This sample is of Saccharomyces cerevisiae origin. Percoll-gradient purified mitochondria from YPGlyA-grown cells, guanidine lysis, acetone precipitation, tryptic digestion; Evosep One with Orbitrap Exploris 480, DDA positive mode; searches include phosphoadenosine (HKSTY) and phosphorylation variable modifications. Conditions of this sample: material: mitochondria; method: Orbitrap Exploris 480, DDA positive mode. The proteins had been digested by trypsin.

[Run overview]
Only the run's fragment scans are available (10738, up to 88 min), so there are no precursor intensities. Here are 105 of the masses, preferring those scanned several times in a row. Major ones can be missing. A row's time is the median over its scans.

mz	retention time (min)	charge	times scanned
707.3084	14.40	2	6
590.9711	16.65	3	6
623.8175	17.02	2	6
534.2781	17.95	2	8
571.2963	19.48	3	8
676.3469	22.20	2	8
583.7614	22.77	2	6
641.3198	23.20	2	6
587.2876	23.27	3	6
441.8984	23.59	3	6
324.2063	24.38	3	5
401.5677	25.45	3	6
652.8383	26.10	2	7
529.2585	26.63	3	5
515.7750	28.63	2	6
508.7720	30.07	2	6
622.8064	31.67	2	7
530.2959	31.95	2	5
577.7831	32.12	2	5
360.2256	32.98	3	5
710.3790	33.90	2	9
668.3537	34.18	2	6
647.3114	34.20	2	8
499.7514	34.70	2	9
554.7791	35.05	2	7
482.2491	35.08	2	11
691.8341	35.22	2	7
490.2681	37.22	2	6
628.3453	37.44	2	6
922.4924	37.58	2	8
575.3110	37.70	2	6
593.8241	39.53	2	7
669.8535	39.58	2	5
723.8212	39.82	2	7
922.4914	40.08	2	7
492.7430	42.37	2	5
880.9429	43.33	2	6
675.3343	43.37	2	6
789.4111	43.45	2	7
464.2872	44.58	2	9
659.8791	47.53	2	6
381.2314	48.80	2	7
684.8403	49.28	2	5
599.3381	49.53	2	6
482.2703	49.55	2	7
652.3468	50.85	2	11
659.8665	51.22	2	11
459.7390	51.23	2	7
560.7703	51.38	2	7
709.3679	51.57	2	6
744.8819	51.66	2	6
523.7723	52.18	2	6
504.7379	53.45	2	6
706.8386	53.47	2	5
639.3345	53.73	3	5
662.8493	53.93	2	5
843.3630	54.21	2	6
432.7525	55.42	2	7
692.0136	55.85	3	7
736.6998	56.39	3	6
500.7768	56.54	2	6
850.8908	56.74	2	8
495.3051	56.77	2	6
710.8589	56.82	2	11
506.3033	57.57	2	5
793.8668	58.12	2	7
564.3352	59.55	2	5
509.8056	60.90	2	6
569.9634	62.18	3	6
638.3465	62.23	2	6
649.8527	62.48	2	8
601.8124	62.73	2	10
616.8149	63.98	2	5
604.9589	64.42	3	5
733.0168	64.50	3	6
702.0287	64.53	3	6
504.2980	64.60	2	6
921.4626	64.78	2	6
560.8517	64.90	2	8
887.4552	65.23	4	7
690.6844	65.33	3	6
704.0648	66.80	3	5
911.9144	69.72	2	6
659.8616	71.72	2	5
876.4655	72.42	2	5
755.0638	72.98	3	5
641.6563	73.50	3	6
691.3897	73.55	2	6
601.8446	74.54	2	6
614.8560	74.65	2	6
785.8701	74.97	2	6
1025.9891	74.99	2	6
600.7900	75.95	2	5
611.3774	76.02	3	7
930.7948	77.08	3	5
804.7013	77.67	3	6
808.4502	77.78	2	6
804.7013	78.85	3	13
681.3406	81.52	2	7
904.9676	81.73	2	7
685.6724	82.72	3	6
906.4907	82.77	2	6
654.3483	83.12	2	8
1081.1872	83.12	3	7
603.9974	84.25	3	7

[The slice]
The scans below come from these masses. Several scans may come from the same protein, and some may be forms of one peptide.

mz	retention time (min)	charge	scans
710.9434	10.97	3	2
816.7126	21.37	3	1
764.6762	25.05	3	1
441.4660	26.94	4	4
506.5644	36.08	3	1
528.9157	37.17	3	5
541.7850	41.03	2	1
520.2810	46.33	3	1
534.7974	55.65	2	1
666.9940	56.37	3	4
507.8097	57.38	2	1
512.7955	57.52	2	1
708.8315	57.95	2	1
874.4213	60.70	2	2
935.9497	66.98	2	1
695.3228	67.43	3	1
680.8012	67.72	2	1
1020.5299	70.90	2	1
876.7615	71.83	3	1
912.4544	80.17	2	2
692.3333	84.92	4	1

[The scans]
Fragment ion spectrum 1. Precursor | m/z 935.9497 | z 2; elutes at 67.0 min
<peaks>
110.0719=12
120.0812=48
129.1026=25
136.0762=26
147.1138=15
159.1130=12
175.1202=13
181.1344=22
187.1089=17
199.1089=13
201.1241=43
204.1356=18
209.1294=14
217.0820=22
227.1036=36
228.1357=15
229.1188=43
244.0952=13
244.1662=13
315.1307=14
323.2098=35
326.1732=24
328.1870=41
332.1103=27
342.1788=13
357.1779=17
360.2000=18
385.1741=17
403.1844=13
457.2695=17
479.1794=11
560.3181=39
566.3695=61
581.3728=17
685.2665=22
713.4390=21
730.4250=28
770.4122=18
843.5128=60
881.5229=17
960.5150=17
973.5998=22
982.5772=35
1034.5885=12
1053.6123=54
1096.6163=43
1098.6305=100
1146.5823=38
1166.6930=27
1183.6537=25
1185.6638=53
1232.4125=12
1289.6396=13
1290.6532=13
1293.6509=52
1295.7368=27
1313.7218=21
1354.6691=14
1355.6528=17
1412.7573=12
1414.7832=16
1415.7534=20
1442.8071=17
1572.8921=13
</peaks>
Proposed peptide: SEDFVFGESSAALLENR
P(correct): 90%
Explained peaks: 120.08 imm(F) | 175.12 y1 | 217.08 b2 | 332.11 b3 | 479.18 b4 | 960.52 y9 | 1146.58 y11 | 1293.65 y12

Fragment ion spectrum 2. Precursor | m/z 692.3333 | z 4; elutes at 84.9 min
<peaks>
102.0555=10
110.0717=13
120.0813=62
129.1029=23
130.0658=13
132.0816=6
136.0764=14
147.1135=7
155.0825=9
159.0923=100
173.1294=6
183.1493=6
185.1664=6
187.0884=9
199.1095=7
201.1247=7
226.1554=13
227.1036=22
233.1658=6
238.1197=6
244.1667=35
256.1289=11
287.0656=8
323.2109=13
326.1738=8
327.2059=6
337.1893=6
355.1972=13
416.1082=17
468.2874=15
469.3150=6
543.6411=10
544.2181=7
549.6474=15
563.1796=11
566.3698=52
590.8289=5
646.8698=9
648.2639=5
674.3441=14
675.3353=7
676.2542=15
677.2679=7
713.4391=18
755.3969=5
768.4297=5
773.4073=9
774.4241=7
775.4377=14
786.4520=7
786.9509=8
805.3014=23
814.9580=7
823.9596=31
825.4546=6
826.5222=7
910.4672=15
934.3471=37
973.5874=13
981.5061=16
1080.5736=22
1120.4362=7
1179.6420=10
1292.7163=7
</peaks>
Proposed peptide: C[+45.9877]HEFLEEWPGTVLVVAHVAEETPK
P(correct): 90%
Explained peaks: 102.06 imm(E) | 110.07 imm(H) | 120.08 imm(F) | 129.10 y1-H2O | 147.11 y1 | 155.08 internal PG | 159.09 imm(W) | 173.13 internal TV-CO | 199.11 internal TP | 201.12 internal TV | 226.16 y2-H2O | 238.12 internal PGT-H2O | 244.17 y2 | 256.13 internal PGT | 287.07 b2 | 327.21 y3-H2O | 355.20 internal PGTV | 416.11 b3 | 468.29 internal PGTVL | 549.65 y16³⁺ | 563.18 b4 | 646.87 y12²⁺ | 648.26 a5 | 674.34 y6 | 676.25 b5 | 755.40 y7-H2O | 773.41 y7 | 775.44 y15²⁺ | 805.30 b6 | 814.96 y16-H2O²⁺ | 823.96 y16²⁺ | 910.47 y8 | 934.35 b7 | 981.51 y9 | 1080.57 y10 | 1120.44 b8 | 1179.64 y11 | 1292.72 y12

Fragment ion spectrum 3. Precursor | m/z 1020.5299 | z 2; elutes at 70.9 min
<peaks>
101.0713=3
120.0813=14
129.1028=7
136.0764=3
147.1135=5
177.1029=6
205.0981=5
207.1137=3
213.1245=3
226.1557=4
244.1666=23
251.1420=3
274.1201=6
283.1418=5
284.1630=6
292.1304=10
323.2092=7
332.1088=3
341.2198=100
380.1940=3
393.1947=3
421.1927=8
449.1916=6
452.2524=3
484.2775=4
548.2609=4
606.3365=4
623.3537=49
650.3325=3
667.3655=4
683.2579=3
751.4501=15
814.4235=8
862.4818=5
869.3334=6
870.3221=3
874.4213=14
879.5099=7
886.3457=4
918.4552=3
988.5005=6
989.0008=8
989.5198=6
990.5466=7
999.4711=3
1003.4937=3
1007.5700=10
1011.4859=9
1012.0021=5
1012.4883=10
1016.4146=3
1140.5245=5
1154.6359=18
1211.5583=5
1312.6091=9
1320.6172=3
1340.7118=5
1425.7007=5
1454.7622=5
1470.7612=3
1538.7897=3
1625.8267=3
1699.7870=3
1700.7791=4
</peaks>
Proposed peptide: STLLSLLTAEHPQSWNSR
P(correct): 90%
Explained peaks: 101.07 imm(Q) | 284.16 b3-H2O | 484.28 b5-H2O | 623.35 b12-H2O²⁺ | 874.42 y7 | 1011.49 y8 | 1012.49 y8 M+1 | 1140.52 y9 | 1211.56 y10 | 1312.61 y11 | 1425.70 y12 | 1538.79 y13 | 1625.83 y14

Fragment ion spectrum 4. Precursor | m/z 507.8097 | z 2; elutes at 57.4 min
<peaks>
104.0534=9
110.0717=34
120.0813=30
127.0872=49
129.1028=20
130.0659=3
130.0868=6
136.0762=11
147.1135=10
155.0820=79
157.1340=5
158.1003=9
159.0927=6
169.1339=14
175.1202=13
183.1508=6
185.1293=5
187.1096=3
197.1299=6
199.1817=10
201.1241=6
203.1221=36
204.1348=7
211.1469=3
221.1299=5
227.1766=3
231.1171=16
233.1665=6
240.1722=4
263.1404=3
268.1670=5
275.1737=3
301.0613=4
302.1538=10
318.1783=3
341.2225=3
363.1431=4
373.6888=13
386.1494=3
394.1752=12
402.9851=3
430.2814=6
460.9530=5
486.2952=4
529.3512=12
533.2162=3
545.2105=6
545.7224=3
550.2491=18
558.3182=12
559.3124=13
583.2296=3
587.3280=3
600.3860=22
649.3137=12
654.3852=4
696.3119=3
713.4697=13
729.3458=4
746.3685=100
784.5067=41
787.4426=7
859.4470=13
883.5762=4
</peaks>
Proposed peptide: MVALAVLAAR
P(correct): 99%
Explained peaks: 104.05 imm(M) | 175.12 y1 | 203.12 a2 | 231.12 b2 | 302.15 b3 | 430.28 y4 | 529.35 y5 | 600.39 y6 | 713.47 y7 | 784.51 y8 | 883.58 y9

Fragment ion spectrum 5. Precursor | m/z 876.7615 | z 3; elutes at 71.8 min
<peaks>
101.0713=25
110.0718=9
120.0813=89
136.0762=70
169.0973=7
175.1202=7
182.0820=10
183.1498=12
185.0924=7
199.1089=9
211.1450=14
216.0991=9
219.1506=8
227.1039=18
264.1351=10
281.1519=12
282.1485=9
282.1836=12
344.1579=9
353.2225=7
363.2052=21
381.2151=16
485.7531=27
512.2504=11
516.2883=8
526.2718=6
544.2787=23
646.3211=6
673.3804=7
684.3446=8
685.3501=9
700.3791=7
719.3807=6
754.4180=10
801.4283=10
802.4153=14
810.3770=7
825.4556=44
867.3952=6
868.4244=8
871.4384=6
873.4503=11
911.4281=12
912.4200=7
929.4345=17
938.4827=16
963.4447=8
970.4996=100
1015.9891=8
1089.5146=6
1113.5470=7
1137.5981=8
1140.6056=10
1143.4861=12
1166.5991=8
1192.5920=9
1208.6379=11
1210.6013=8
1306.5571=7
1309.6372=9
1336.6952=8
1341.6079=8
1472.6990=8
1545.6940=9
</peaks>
Proposed peptide: GYNVIHPMGWDAFGLPAENAAIER
P(correct): 90%
Explained peaks: 110.07 imm(H) | 120.08 imm(F) | 136.08 imm(Y) | 175.12 y1 | 282.18 internal LPA | 485.75 y9²⁺ | 684.34 b6 | 802.42 y7 | 873.45 y8 | 970.50 y9 | 1089.51 y20-NH3²⁺ | 1140.61 y11 | 1341.61 b12 | 1545.69 b14

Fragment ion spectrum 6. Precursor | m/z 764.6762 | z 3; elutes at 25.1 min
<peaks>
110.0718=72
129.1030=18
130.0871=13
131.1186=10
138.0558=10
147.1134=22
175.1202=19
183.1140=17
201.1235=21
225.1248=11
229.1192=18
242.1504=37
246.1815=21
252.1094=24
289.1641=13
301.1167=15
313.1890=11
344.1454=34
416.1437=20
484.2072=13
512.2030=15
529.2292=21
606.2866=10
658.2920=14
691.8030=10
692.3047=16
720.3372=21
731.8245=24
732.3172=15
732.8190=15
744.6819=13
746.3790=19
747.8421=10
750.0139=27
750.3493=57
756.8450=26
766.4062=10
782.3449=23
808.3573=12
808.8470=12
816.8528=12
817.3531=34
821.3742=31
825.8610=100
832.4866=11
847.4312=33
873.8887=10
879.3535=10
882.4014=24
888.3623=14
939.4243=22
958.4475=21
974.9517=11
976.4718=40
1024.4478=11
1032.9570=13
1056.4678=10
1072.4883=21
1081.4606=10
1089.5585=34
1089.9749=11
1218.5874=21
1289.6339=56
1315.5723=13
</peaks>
Proposed peptide: IDDANISTFNENHTNSTENR
P(correct): 99%
Explained peaks: 110.07 imm(H) | 175.12 y1 | 201.12 a2 | 229.12 b2 | 252.11 internal NH | 289.16 y2 | 301.12 internal DAN | 344.15 b3 | 416.14 internal DDAN | 512.20 b5-NH3 | 529.23 b5 | 606.29 y5 | 658.29 y11²⁺ | 720.34 y6 | 731.82 y12²⁺ | 782.34 y13²⁺ | 816.85 y14-H2O²⁺ | 817.35 y14-NH3²⁺ | 821.37 y7 | 825.86 y14²⁺ | 873.89 y15-NH3²⁺ | 882.40 y15²⁺ | 939.42 y16²⁺ | 958.45 y8 | 974.95 y17²⁺ | 1072.49 y9 | 1081.46 y19-NH3²⁺ | 1089.97 y19²⁺ | 1315.57 y11

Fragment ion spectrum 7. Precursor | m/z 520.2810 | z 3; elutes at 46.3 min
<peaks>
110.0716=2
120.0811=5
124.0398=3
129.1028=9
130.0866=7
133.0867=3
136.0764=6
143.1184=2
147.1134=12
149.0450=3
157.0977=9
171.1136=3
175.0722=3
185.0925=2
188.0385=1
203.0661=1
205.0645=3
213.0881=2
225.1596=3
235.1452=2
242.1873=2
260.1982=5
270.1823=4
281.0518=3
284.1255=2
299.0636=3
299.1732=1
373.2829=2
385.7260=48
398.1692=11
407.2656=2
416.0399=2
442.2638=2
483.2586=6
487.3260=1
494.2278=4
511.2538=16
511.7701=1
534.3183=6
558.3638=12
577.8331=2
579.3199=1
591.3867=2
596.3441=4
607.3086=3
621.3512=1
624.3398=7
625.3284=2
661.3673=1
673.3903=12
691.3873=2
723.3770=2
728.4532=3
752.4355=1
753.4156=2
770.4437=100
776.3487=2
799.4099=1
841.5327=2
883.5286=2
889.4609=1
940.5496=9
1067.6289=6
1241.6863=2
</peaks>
Proposed peptide: IGM[+15.9949]SSPELHAIFLK
P(correct): 99%
Explained peaks: 110.07 imm(H) | 120.08 imm(F) | 129.10 y1-H2O | 130.09 y1-NH3 | 143.12 a2 | 147.11 y1 | 171.11 b2 | 242.19 y2-H2O | 260.20 y2 | 407.27 y3 | 534.32 y9²⁺ | 577.83 y10²⁺ | 591.39 y5 | 621.35 y11²⁺ | 723.38 y13²⁺ | 728.45 y6 | 841.53 y7 | 1067.63 y9 | 1241.69 y11

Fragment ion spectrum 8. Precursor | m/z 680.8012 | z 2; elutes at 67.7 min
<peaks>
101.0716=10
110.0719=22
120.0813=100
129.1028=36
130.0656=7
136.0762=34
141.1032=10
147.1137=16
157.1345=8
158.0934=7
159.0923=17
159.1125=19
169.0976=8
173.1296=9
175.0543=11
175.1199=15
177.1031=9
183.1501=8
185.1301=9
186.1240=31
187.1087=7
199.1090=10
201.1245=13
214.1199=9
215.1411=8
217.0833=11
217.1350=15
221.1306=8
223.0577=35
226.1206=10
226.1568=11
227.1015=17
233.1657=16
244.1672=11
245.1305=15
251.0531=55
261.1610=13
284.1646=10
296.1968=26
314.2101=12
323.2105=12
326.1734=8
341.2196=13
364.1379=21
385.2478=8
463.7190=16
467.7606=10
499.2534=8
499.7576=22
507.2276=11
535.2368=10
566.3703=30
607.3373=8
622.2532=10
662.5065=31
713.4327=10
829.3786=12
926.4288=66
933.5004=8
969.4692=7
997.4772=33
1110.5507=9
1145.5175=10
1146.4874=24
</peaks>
Proposed peptide: TC[+45.9877]IAPFFDDASK
P(correct): 99%
Explained peaks: 120.08 imm(F) | 129.10 y1-H2O | 147.11 y1 | 223.06 a2 | 251.05 b2 | 364.14 b3 | 463.72 y8²⁺ | 507.23 internal PFFD | 535.24 y5 | 622.25 internal PFFDD | 829.38 y7 | 926.43 y8 | 997.48 y9 | 1110.55 y10

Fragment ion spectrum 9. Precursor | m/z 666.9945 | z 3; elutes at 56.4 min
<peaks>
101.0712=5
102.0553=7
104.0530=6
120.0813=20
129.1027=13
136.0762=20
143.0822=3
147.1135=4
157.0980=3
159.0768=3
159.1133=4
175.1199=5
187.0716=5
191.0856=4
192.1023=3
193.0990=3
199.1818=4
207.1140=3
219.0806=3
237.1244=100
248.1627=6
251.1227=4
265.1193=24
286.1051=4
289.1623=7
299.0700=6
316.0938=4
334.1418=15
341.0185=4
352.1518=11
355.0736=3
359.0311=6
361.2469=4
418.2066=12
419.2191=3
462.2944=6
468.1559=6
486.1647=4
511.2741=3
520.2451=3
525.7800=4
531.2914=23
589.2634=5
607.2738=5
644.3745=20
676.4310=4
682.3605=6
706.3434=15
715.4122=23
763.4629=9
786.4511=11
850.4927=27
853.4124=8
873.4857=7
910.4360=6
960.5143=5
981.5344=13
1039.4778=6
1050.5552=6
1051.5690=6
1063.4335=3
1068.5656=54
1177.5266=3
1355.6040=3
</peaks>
Proposed peptide: KSEDFVFGESSAALLENR
P(correct): 99%
Explained peaks: 102.06 imm(E) | 120.08 imm(F) | 175.12 y1 | 289.16 y2 | 334.14 internal FGE | 418.21 y3 | 520.25 b9²⁺ | 531.29 y4 | 589.26 b5-H2O | 607.27 b5 | 644.37 y5 | 706.34 b6 | 715.41 y6 | 786.45 y7 | 853.41 b7 | 873.49 y8 | 910.44 b8 | 960.51 y9 | 1039.48 b9

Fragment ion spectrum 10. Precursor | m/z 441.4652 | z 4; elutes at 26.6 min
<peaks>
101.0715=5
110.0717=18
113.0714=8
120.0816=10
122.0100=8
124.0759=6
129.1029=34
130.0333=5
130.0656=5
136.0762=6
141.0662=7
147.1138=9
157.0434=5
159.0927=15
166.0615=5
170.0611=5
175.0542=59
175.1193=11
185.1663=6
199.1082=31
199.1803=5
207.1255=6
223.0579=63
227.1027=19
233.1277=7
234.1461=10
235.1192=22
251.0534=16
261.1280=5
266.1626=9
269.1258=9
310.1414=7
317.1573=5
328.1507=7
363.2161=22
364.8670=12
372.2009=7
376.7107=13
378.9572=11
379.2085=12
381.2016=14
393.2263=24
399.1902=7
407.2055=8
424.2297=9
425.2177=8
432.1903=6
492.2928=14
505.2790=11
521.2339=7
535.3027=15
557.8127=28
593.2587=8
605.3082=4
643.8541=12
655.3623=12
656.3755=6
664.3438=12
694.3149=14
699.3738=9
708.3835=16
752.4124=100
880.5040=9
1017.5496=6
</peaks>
Proposed peptide: TC[+45.9877]PETAPHKPYVAFR
P(correct): 99%
Explained peaks: 110.07 imm(H) | 120.08 imm(F) | 136.08 imm(Y) | 175.12 y1 | 199.11 internal PE-CO | 207.13 internal PH-CO | 223.06 a2 | 227.10 internal PE | 235.12 internal PH | 251.05 b2 | 266.16 internal HK | 310.14 internal PET-H2O | 328.15 internal PET | 363.22 internal PHK | 376.71 y6²⁺ | 378.96 y13⁴⁺ | 379.21 y13⁴⁺ M+1 | 393.23 y3 | 399.19 internal PETA | 407.21 internal TAPH | 492.29 y4 | 557.81 y9²⁺ | 643.85 y11²⁺ | 655.36 y5 | 699.37 y12-H2O²⁺ | 708.38 y12²⁺ | 752.41 y6 | 880.50 y7 | 1017.55 y8

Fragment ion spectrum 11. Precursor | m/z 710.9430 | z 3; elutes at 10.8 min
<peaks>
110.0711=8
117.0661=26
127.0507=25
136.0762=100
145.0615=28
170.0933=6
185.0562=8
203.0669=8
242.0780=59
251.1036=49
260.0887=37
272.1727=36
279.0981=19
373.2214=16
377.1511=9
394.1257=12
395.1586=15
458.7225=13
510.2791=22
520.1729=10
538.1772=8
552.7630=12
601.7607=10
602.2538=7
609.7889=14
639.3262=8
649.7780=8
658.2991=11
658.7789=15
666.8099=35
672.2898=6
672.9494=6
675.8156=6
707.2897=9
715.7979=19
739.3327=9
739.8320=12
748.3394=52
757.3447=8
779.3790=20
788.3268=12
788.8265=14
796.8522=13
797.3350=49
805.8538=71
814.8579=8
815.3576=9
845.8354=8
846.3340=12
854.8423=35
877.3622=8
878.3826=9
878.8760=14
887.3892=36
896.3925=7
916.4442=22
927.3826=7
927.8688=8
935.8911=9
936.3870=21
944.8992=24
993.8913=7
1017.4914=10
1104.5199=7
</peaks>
Proposed peptide: unknown

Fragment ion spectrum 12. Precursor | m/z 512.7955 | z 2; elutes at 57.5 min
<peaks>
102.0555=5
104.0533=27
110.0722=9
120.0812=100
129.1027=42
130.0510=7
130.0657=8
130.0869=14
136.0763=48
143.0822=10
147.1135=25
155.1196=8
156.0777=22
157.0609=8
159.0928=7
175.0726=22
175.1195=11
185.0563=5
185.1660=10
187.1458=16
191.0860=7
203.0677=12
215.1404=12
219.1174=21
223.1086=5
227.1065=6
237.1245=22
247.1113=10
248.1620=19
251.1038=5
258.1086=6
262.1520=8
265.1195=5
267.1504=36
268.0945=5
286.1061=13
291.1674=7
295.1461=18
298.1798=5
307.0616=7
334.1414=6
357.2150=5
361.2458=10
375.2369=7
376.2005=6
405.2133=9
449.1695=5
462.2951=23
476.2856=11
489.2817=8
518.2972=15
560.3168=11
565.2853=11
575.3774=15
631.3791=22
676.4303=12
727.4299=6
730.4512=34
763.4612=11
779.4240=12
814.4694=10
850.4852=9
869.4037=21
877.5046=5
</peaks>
Proposed peptide: FFVLLNSGK
P(correct): 99%
Explained peaks: 120.08 imm(F) | 129.10 y1-H2O | 130.09 y1-NH3 | 147.11 y1 | 267.15 a2 | 291.17 y3 | 295.15 b2 | 357.22 y7-NH3²⁺ | 376.20 b3-H2O | 405.21 y4 | 518.30 y5 | 631.38 y6 | 730.45 y7

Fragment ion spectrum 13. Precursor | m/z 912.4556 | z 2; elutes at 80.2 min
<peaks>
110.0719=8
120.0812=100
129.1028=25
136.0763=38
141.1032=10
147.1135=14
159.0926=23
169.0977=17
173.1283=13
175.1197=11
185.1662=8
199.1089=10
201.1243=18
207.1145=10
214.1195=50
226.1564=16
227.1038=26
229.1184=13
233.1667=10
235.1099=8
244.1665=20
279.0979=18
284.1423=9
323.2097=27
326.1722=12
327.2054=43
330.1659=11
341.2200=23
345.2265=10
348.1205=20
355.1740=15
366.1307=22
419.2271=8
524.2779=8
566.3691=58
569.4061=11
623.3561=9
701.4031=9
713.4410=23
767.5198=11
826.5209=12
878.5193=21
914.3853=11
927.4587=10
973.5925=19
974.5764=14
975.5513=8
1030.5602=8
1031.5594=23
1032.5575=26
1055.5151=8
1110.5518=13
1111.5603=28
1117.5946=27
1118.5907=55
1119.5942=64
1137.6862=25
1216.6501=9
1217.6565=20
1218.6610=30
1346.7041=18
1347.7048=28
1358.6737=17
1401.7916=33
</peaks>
Proposed peptide: YDSIEVSGGC[+45.9877]PIVIGLR
P(correct): 90%
Explained peaks: 136.08 imm(Y) | 175.12 y1 | 279.10 b2 | 345.23 y3 | 348.12 b3-H2O | 366.13 b3 | 767.52 y7 | 1030.56 y10 | 1117.59 y11 | 1216.65 y12

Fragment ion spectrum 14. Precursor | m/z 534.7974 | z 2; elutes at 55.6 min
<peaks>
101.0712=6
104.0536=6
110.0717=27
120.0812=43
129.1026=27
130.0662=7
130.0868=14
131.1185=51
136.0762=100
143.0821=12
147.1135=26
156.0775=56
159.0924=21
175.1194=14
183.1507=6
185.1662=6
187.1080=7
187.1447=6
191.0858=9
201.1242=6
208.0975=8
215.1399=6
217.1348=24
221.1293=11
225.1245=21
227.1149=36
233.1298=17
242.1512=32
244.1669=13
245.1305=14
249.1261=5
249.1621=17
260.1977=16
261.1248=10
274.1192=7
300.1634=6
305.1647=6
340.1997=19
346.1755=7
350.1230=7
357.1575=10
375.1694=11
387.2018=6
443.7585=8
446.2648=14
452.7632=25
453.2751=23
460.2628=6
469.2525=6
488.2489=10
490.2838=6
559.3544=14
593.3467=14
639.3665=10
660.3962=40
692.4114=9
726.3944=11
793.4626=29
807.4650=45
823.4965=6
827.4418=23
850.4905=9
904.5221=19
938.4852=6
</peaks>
Proposed peptide: LQTSWLLAH
P(correct): 98%
Explained peaks: 101.07 imm(Q) | 110.07 imm(H) | 156.08 y1 | 159.09 imm(W) | 225.12 b2-NH3 | 227.11 y2 | 242.15 b2 | 340.20 y3 | 357.16 internal TSW-H2O | 375.17 internal TSW | 387.20 internal SWL | 469.25 y8-H2O²⁺ | 488.25 internal TSWL | 639.37 y5 | 726.39 y6 | 827.44 y7 | 938.49 y8-NH3
Probably mixed in: YPFTIGELK [z=2] - 147.11 y1 | 260.20 y2 | 261.12 b2 | 446.26 y4 | 660.40 y6 | 807.47 y7 | 904.52 y8

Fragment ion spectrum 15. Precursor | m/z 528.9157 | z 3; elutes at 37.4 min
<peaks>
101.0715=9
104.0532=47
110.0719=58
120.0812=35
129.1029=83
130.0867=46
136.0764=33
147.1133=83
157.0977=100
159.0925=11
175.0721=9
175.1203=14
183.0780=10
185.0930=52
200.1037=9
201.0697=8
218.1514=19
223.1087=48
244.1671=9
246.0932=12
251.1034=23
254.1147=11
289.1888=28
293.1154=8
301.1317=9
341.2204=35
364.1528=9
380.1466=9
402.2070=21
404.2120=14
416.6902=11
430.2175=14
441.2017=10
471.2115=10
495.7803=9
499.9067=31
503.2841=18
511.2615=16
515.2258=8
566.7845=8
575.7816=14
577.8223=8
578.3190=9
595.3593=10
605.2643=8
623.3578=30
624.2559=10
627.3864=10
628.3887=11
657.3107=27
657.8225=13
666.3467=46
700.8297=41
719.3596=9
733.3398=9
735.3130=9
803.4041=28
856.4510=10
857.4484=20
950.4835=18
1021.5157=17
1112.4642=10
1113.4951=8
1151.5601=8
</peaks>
Proposed peptide: SPSYEAFHYVDAAK
P(correct): 99%
Explained peaks: 110.07 imm(H) | 120.08 imm(F) | 129.10 y1-H2O | 130.09 y1-NH3 | 136.08 imm(Y) | 147.11 y1 | 157.10 a2 | 185.09 b2 | 218.15 y2 | 223.11 internal SY-CO | 251.10 internal SY | 254.11 b3-H2O | 289.19 y3 | 293.12 internal YE | 301.13 internal HY | 364.15 internal YEA | 380.15 internal SYE | 402.21 y7²⁺ | 404.21 y4 | 499.91 y13³⁺ | 503.28 y5 | 511.26 y9²⁺ | 515.23 internal HYVD | 566.78 y10-H2O²⁺ | 575.78 y10²⁺ | 657.31 y11²⁺ | 666.35 y6 | 700.83 y12²⁺ | 803.40 y7 | 950.48 y8 | 1021.52 y9

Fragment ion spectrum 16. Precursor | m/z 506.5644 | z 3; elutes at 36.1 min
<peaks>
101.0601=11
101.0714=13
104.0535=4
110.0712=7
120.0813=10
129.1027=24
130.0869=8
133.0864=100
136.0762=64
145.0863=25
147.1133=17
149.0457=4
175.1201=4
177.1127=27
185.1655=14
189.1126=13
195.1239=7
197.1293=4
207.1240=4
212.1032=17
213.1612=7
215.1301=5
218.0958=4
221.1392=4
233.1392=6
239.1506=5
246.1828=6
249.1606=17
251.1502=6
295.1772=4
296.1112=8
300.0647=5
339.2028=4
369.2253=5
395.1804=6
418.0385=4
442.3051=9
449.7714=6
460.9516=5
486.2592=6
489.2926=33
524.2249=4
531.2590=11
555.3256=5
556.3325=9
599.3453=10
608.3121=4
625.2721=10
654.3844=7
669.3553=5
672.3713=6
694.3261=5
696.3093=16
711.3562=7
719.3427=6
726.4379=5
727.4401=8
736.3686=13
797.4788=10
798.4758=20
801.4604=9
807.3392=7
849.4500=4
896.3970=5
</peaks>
Proposed peptide: KWSEYQATEVC[+45.9877]K
P(correct): 99%
Explained peaks: 101.07 imm(Q) | 129.10 y1-H2O | 130.09 y1-NH3 | 136.08 imm(Y) | 147.11 y1 | 296.11 y2 | 395.18 y3 | 524.22 y4 | 531.26 b4 | 625.27 y5 | 694.33 b5 | 696.31 y6 | 807.34 y7-NH3

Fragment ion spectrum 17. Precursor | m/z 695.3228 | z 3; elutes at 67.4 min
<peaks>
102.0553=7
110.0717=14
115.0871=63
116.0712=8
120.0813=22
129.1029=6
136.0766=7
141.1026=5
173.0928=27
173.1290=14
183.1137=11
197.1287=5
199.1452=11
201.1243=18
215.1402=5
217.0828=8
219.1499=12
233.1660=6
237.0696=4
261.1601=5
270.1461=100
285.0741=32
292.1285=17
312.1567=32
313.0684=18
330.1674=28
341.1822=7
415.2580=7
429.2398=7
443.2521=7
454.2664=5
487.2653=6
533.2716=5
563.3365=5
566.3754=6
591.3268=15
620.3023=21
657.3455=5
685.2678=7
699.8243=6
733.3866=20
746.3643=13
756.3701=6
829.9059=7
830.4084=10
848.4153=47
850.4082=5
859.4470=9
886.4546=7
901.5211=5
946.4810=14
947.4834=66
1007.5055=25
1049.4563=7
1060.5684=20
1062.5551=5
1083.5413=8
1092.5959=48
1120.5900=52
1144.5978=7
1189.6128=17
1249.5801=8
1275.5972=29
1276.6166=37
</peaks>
Proposed peptide: C[+45.9877]YLFIDEAHSIGAMGPTGR
P(correct): 90%
Explained peaks: 102.06 imm(E) | 110.07 imm(H) | 120.08 imm(F) | 136.08 imm(Y) | 285.07 a2 | 313.07 b2 | 487.27 y5 | 533.27 y11-H2O²⁺ | 699.82 y14²⁺ | 746.36 y8 | 756.37 y15²⁺ | 829.91 y16²⁺ | 830.41 y16²⁺ M+1 | 859.45 y9 | 886.45 y17²⁺ | 946.48 y10 | 1083.54 y11

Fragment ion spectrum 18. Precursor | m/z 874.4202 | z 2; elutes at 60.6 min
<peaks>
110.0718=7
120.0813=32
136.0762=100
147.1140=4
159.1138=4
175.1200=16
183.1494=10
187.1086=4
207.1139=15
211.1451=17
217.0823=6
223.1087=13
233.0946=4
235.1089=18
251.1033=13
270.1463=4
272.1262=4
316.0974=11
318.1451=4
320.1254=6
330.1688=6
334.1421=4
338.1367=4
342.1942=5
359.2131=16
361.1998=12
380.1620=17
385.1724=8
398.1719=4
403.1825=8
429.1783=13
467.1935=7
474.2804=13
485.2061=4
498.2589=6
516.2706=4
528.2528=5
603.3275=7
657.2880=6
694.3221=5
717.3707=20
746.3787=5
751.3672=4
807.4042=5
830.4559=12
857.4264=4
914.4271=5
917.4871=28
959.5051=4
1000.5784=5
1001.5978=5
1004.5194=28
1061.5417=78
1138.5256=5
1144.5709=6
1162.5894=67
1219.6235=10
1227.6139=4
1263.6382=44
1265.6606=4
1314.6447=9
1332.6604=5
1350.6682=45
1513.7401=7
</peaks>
Proposed peptide: FSYSTTGSSINELWR
P(correct): 99%
Explained peaks: 120.08 imm(F) | 136.08 imm(Y) | 175.12 y1 | 207.11 a2 | 223.11 internal SY-CO | 233.09 internal SY-H2O | 235.11 b2 | 251.10 internal SY | 320.13 internal SYS-H2O | 338.14 internal SYS | 361.20 y2 | 380.16 b3-H2O | 398.17 b3 | 467.19 b4-H2O | 474.28 y3 | 485.21 b4 | 603.33 y4 | 717.37 y5 | 830.46 y6 | 917.49 y7 | 1004.52 y8 | 1061.54 y9 | 1144.57 y10-H2O | 1162.59 y10 | 1263.64 y11 | 1332.66 y12-H2O | 1350.67 y12 | 1513.74 y13

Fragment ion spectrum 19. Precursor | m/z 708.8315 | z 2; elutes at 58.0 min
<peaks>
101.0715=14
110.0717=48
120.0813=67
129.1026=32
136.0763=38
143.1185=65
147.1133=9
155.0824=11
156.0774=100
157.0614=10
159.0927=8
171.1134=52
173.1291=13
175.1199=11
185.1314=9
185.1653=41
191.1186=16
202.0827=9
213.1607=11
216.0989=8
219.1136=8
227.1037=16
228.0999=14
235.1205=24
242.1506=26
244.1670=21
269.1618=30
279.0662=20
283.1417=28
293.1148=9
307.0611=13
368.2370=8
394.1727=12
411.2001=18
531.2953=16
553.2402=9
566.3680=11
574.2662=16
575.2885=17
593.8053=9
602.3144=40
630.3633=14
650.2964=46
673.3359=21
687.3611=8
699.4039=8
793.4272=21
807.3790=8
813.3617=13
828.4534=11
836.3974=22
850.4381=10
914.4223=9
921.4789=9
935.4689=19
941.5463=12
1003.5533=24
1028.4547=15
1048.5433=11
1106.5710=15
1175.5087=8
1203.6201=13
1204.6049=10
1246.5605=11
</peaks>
Proposed peptide: AVAFSQYPHFSY
P(correct): 99%
Explained peaks: 101.07 imm(Q) | 110.07 imm(H) | 120.08 imm(F) | 136.08 imm(Y) | 143.12 a2 | 171.11 b2 | 242.15 b3 | 553.24 y4 | 650.30 y5 | 813.36 y6 | 1028.45 y8 | 1175.51 y9 | 1246.56 y10

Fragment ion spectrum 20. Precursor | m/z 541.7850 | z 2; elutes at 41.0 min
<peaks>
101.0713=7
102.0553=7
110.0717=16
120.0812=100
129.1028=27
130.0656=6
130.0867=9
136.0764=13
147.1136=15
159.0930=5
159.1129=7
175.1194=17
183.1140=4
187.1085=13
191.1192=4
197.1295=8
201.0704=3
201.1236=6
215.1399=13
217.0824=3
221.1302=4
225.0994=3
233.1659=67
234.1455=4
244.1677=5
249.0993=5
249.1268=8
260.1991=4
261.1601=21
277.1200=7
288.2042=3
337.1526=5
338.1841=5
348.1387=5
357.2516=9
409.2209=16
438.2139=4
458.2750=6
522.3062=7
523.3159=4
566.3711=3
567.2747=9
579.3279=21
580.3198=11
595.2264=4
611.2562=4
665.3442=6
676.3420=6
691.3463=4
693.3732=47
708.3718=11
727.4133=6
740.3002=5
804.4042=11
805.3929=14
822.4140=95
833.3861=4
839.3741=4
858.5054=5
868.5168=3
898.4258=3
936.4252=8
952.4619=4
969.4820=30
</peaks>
Proposed peptide: LFENGLAYR
P(correct): 99%
Explained peaks: 102.06 imm(E) | 120.08 imm(F) | 136.08 imm(Y) | 175.12 y1 | 233.17 a2 | 249.13 internal FE-CO | 261.16 b2 | 277.12 internal FE | 338.18 y2 | 409.22 y3 | 522.31 y4 | 579.33 y5 | 676.34 y6-NH3 | 693.37 y6 | 804.40 y7-H2O | 805.39 y7-NH3 | 822.41 y7 | 952.46 y8-NH3 | 969.48 y8

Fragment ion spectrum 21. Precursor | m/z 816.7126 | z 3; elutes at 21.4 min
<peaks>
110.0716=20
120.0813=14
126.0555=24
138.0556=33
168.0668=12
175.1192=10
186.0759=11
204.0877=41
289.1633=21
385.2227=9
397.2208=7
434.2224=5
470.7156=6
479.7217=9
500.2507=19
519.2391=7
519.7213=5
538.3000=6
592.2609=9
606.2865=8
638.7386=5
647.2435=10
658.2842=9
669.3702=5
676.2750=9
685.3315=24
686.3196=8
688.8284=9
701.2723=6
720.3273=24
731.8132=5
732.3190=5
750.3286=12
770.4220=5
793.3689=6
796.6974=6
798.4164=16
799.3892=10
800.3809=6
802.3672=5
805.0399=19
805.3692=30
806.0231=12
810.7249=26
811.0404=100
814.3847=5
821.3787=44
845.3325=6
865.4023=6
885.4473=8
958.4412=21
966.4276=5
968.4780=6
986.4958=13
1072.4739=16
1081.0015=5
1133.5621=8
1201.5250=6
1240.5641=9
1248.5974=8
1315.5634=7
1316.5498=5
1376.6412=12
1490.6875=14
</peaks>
Against scan 6, the neutral mass is about 156.11 Da heavier. Recurring here: that scan's y5, y6, y7, y8, y9, y11, y11²⁺ and y12²⁺. Moved by the same mass: that scan's b2 to 385.22 (b3 here), b3 to 500.25 (b4 here), b5 to 685.33 (b6 here).
Proposed peptide: RIDDANISTFNENHTNSTENR
P(correct): 99%
Explained peaks: 110.07 imm(H) | 120.08 imm(F) | 175.12 y1 | 289.16 y2 | 385.22 b3 | 434.22 b8-H2O²⁺ | 470.72 y8-H2O²⁺ | 479.72 y8²⁺ | 500.25 b4 | 592.26 y10-H2O²⁺ | 606.29 y5 | 658.28 y11²⁺ | 685.33 b6 | 688.83 b12²⁺ | 720.33 y6 | 731.81 y12²⁺ | 732.32 y12²⁺ M+1 | 770.42 a7 | 798.42 b7 | 805.37 b14-H2O²⁺ | 811.04 precursor-NH3³⁺ | 814.38 b14²⁺ | 821.38 y7 | 885.45 b8 | 958.44 y8 | 966.43 y17-NH3²⁺ | 968.48 b9-H2O | 986.50 b9 | 1072.47 y9 | 1133.56 b10 | 1201.53 y10 | 1315.56 y11 | 1376.64 b12 | 1490.69 b13

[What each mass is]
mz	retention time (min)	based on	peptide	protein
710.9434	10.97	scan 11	no label	-
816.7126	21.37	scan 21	RIDDANISTFNENHTNSTENR	YNL115C (or a close relative)
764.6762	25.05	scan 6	IDDANISTFNENHTNSTENR	YNL115C (or a close relative)
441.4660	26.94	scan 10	TC[+45.9877]PETAPHKPYVAFR	HEM15
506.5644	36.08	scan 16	KWSEYQATEVC[+45.9877]K	HEM15
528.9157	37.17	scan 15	SPSYEAFHYVDAAK	YNL115C (or a close relative)
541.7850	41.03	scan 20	LFENGLAYR	NAM2
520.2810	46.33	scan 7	IGM[+15.9949]SSPELHAIFLK	YDR061W
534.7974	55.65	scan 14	LQTSWLLAH	YNL115C (or a close relative)
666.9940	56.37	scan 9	KSEDFVFGESSAALLENR	WBP1
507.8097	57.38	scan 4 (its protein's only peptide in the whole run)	MVALAVLAAR	PUS2 (rests on one peptide)
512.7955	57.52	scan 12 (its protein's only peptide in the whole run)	FFVLLNSGK	TYW1 (rests on one peptide)
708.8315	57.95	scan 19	AVAFSQYPHFSY	HEM15
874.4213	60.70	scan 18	FSYSTTGSSINELWR	HEM15
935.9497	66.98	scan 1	SEDFVFGESSAALLENR	WBP1
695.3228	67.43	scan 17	C[+45.9877]YLFIDEAHSIGAMGPTGR	LCB2
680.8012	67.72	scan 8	TC[+45.9877]IAPFFDDASK	NAM2
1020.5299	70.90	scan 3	STLLSLLTAEHPQSWNSR	YDR061W
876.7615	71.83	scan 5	GYNVIHPMGWDAFGLPAENAAIER	NAM2
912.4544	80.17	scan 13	YDSIEVSGGC[+45.9877]PIVIGLR	YDR061W
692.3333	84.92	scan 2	C[+45.9877]HEFLEEWPGTVLVVAHVAEETPK	YDR061W

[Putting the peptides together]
- Scans 1 and 9: 2 peptides of Dolichyl-diphosphooligosaccharide--protein glycosyltransferase subunit WBP1 (WBP1, P33767). These scans cover residues 168-185 of its 430 residues.
- Scans 2, 3, 7 and 13: 4 peptides of Uncharacterized ABC transporter ATP-binding protein YDR061W (YDR061W, Q12298). These scans cover residues 207-223, 346-363, 385-398 and 496-519 of its 539 residues.
- Scans 5, 8 and 20: 3 peptides of Leucine--tRNA ligase, mitochondrial (NAM2, P11325). These scans cover residues 84-107, 157-165 and 372-383 of its 894 residues.
- Scans 6, 14, 15 and 21: 4 peptides of Uncharacterized vacuolar membrane protein YNL115C (YNL115C, P53925). These scans cover residues 215-235, 307-320 and 519-527 of its 644 residues. Each could also come from a close relative.
- Scans 10, 16, 18 and 19: 4 peptides of Ferrochelatase, mitochondrial (HEM15, P16622). These scans cover residues 106-117, 122-136 and 157-180 of its 393 residues.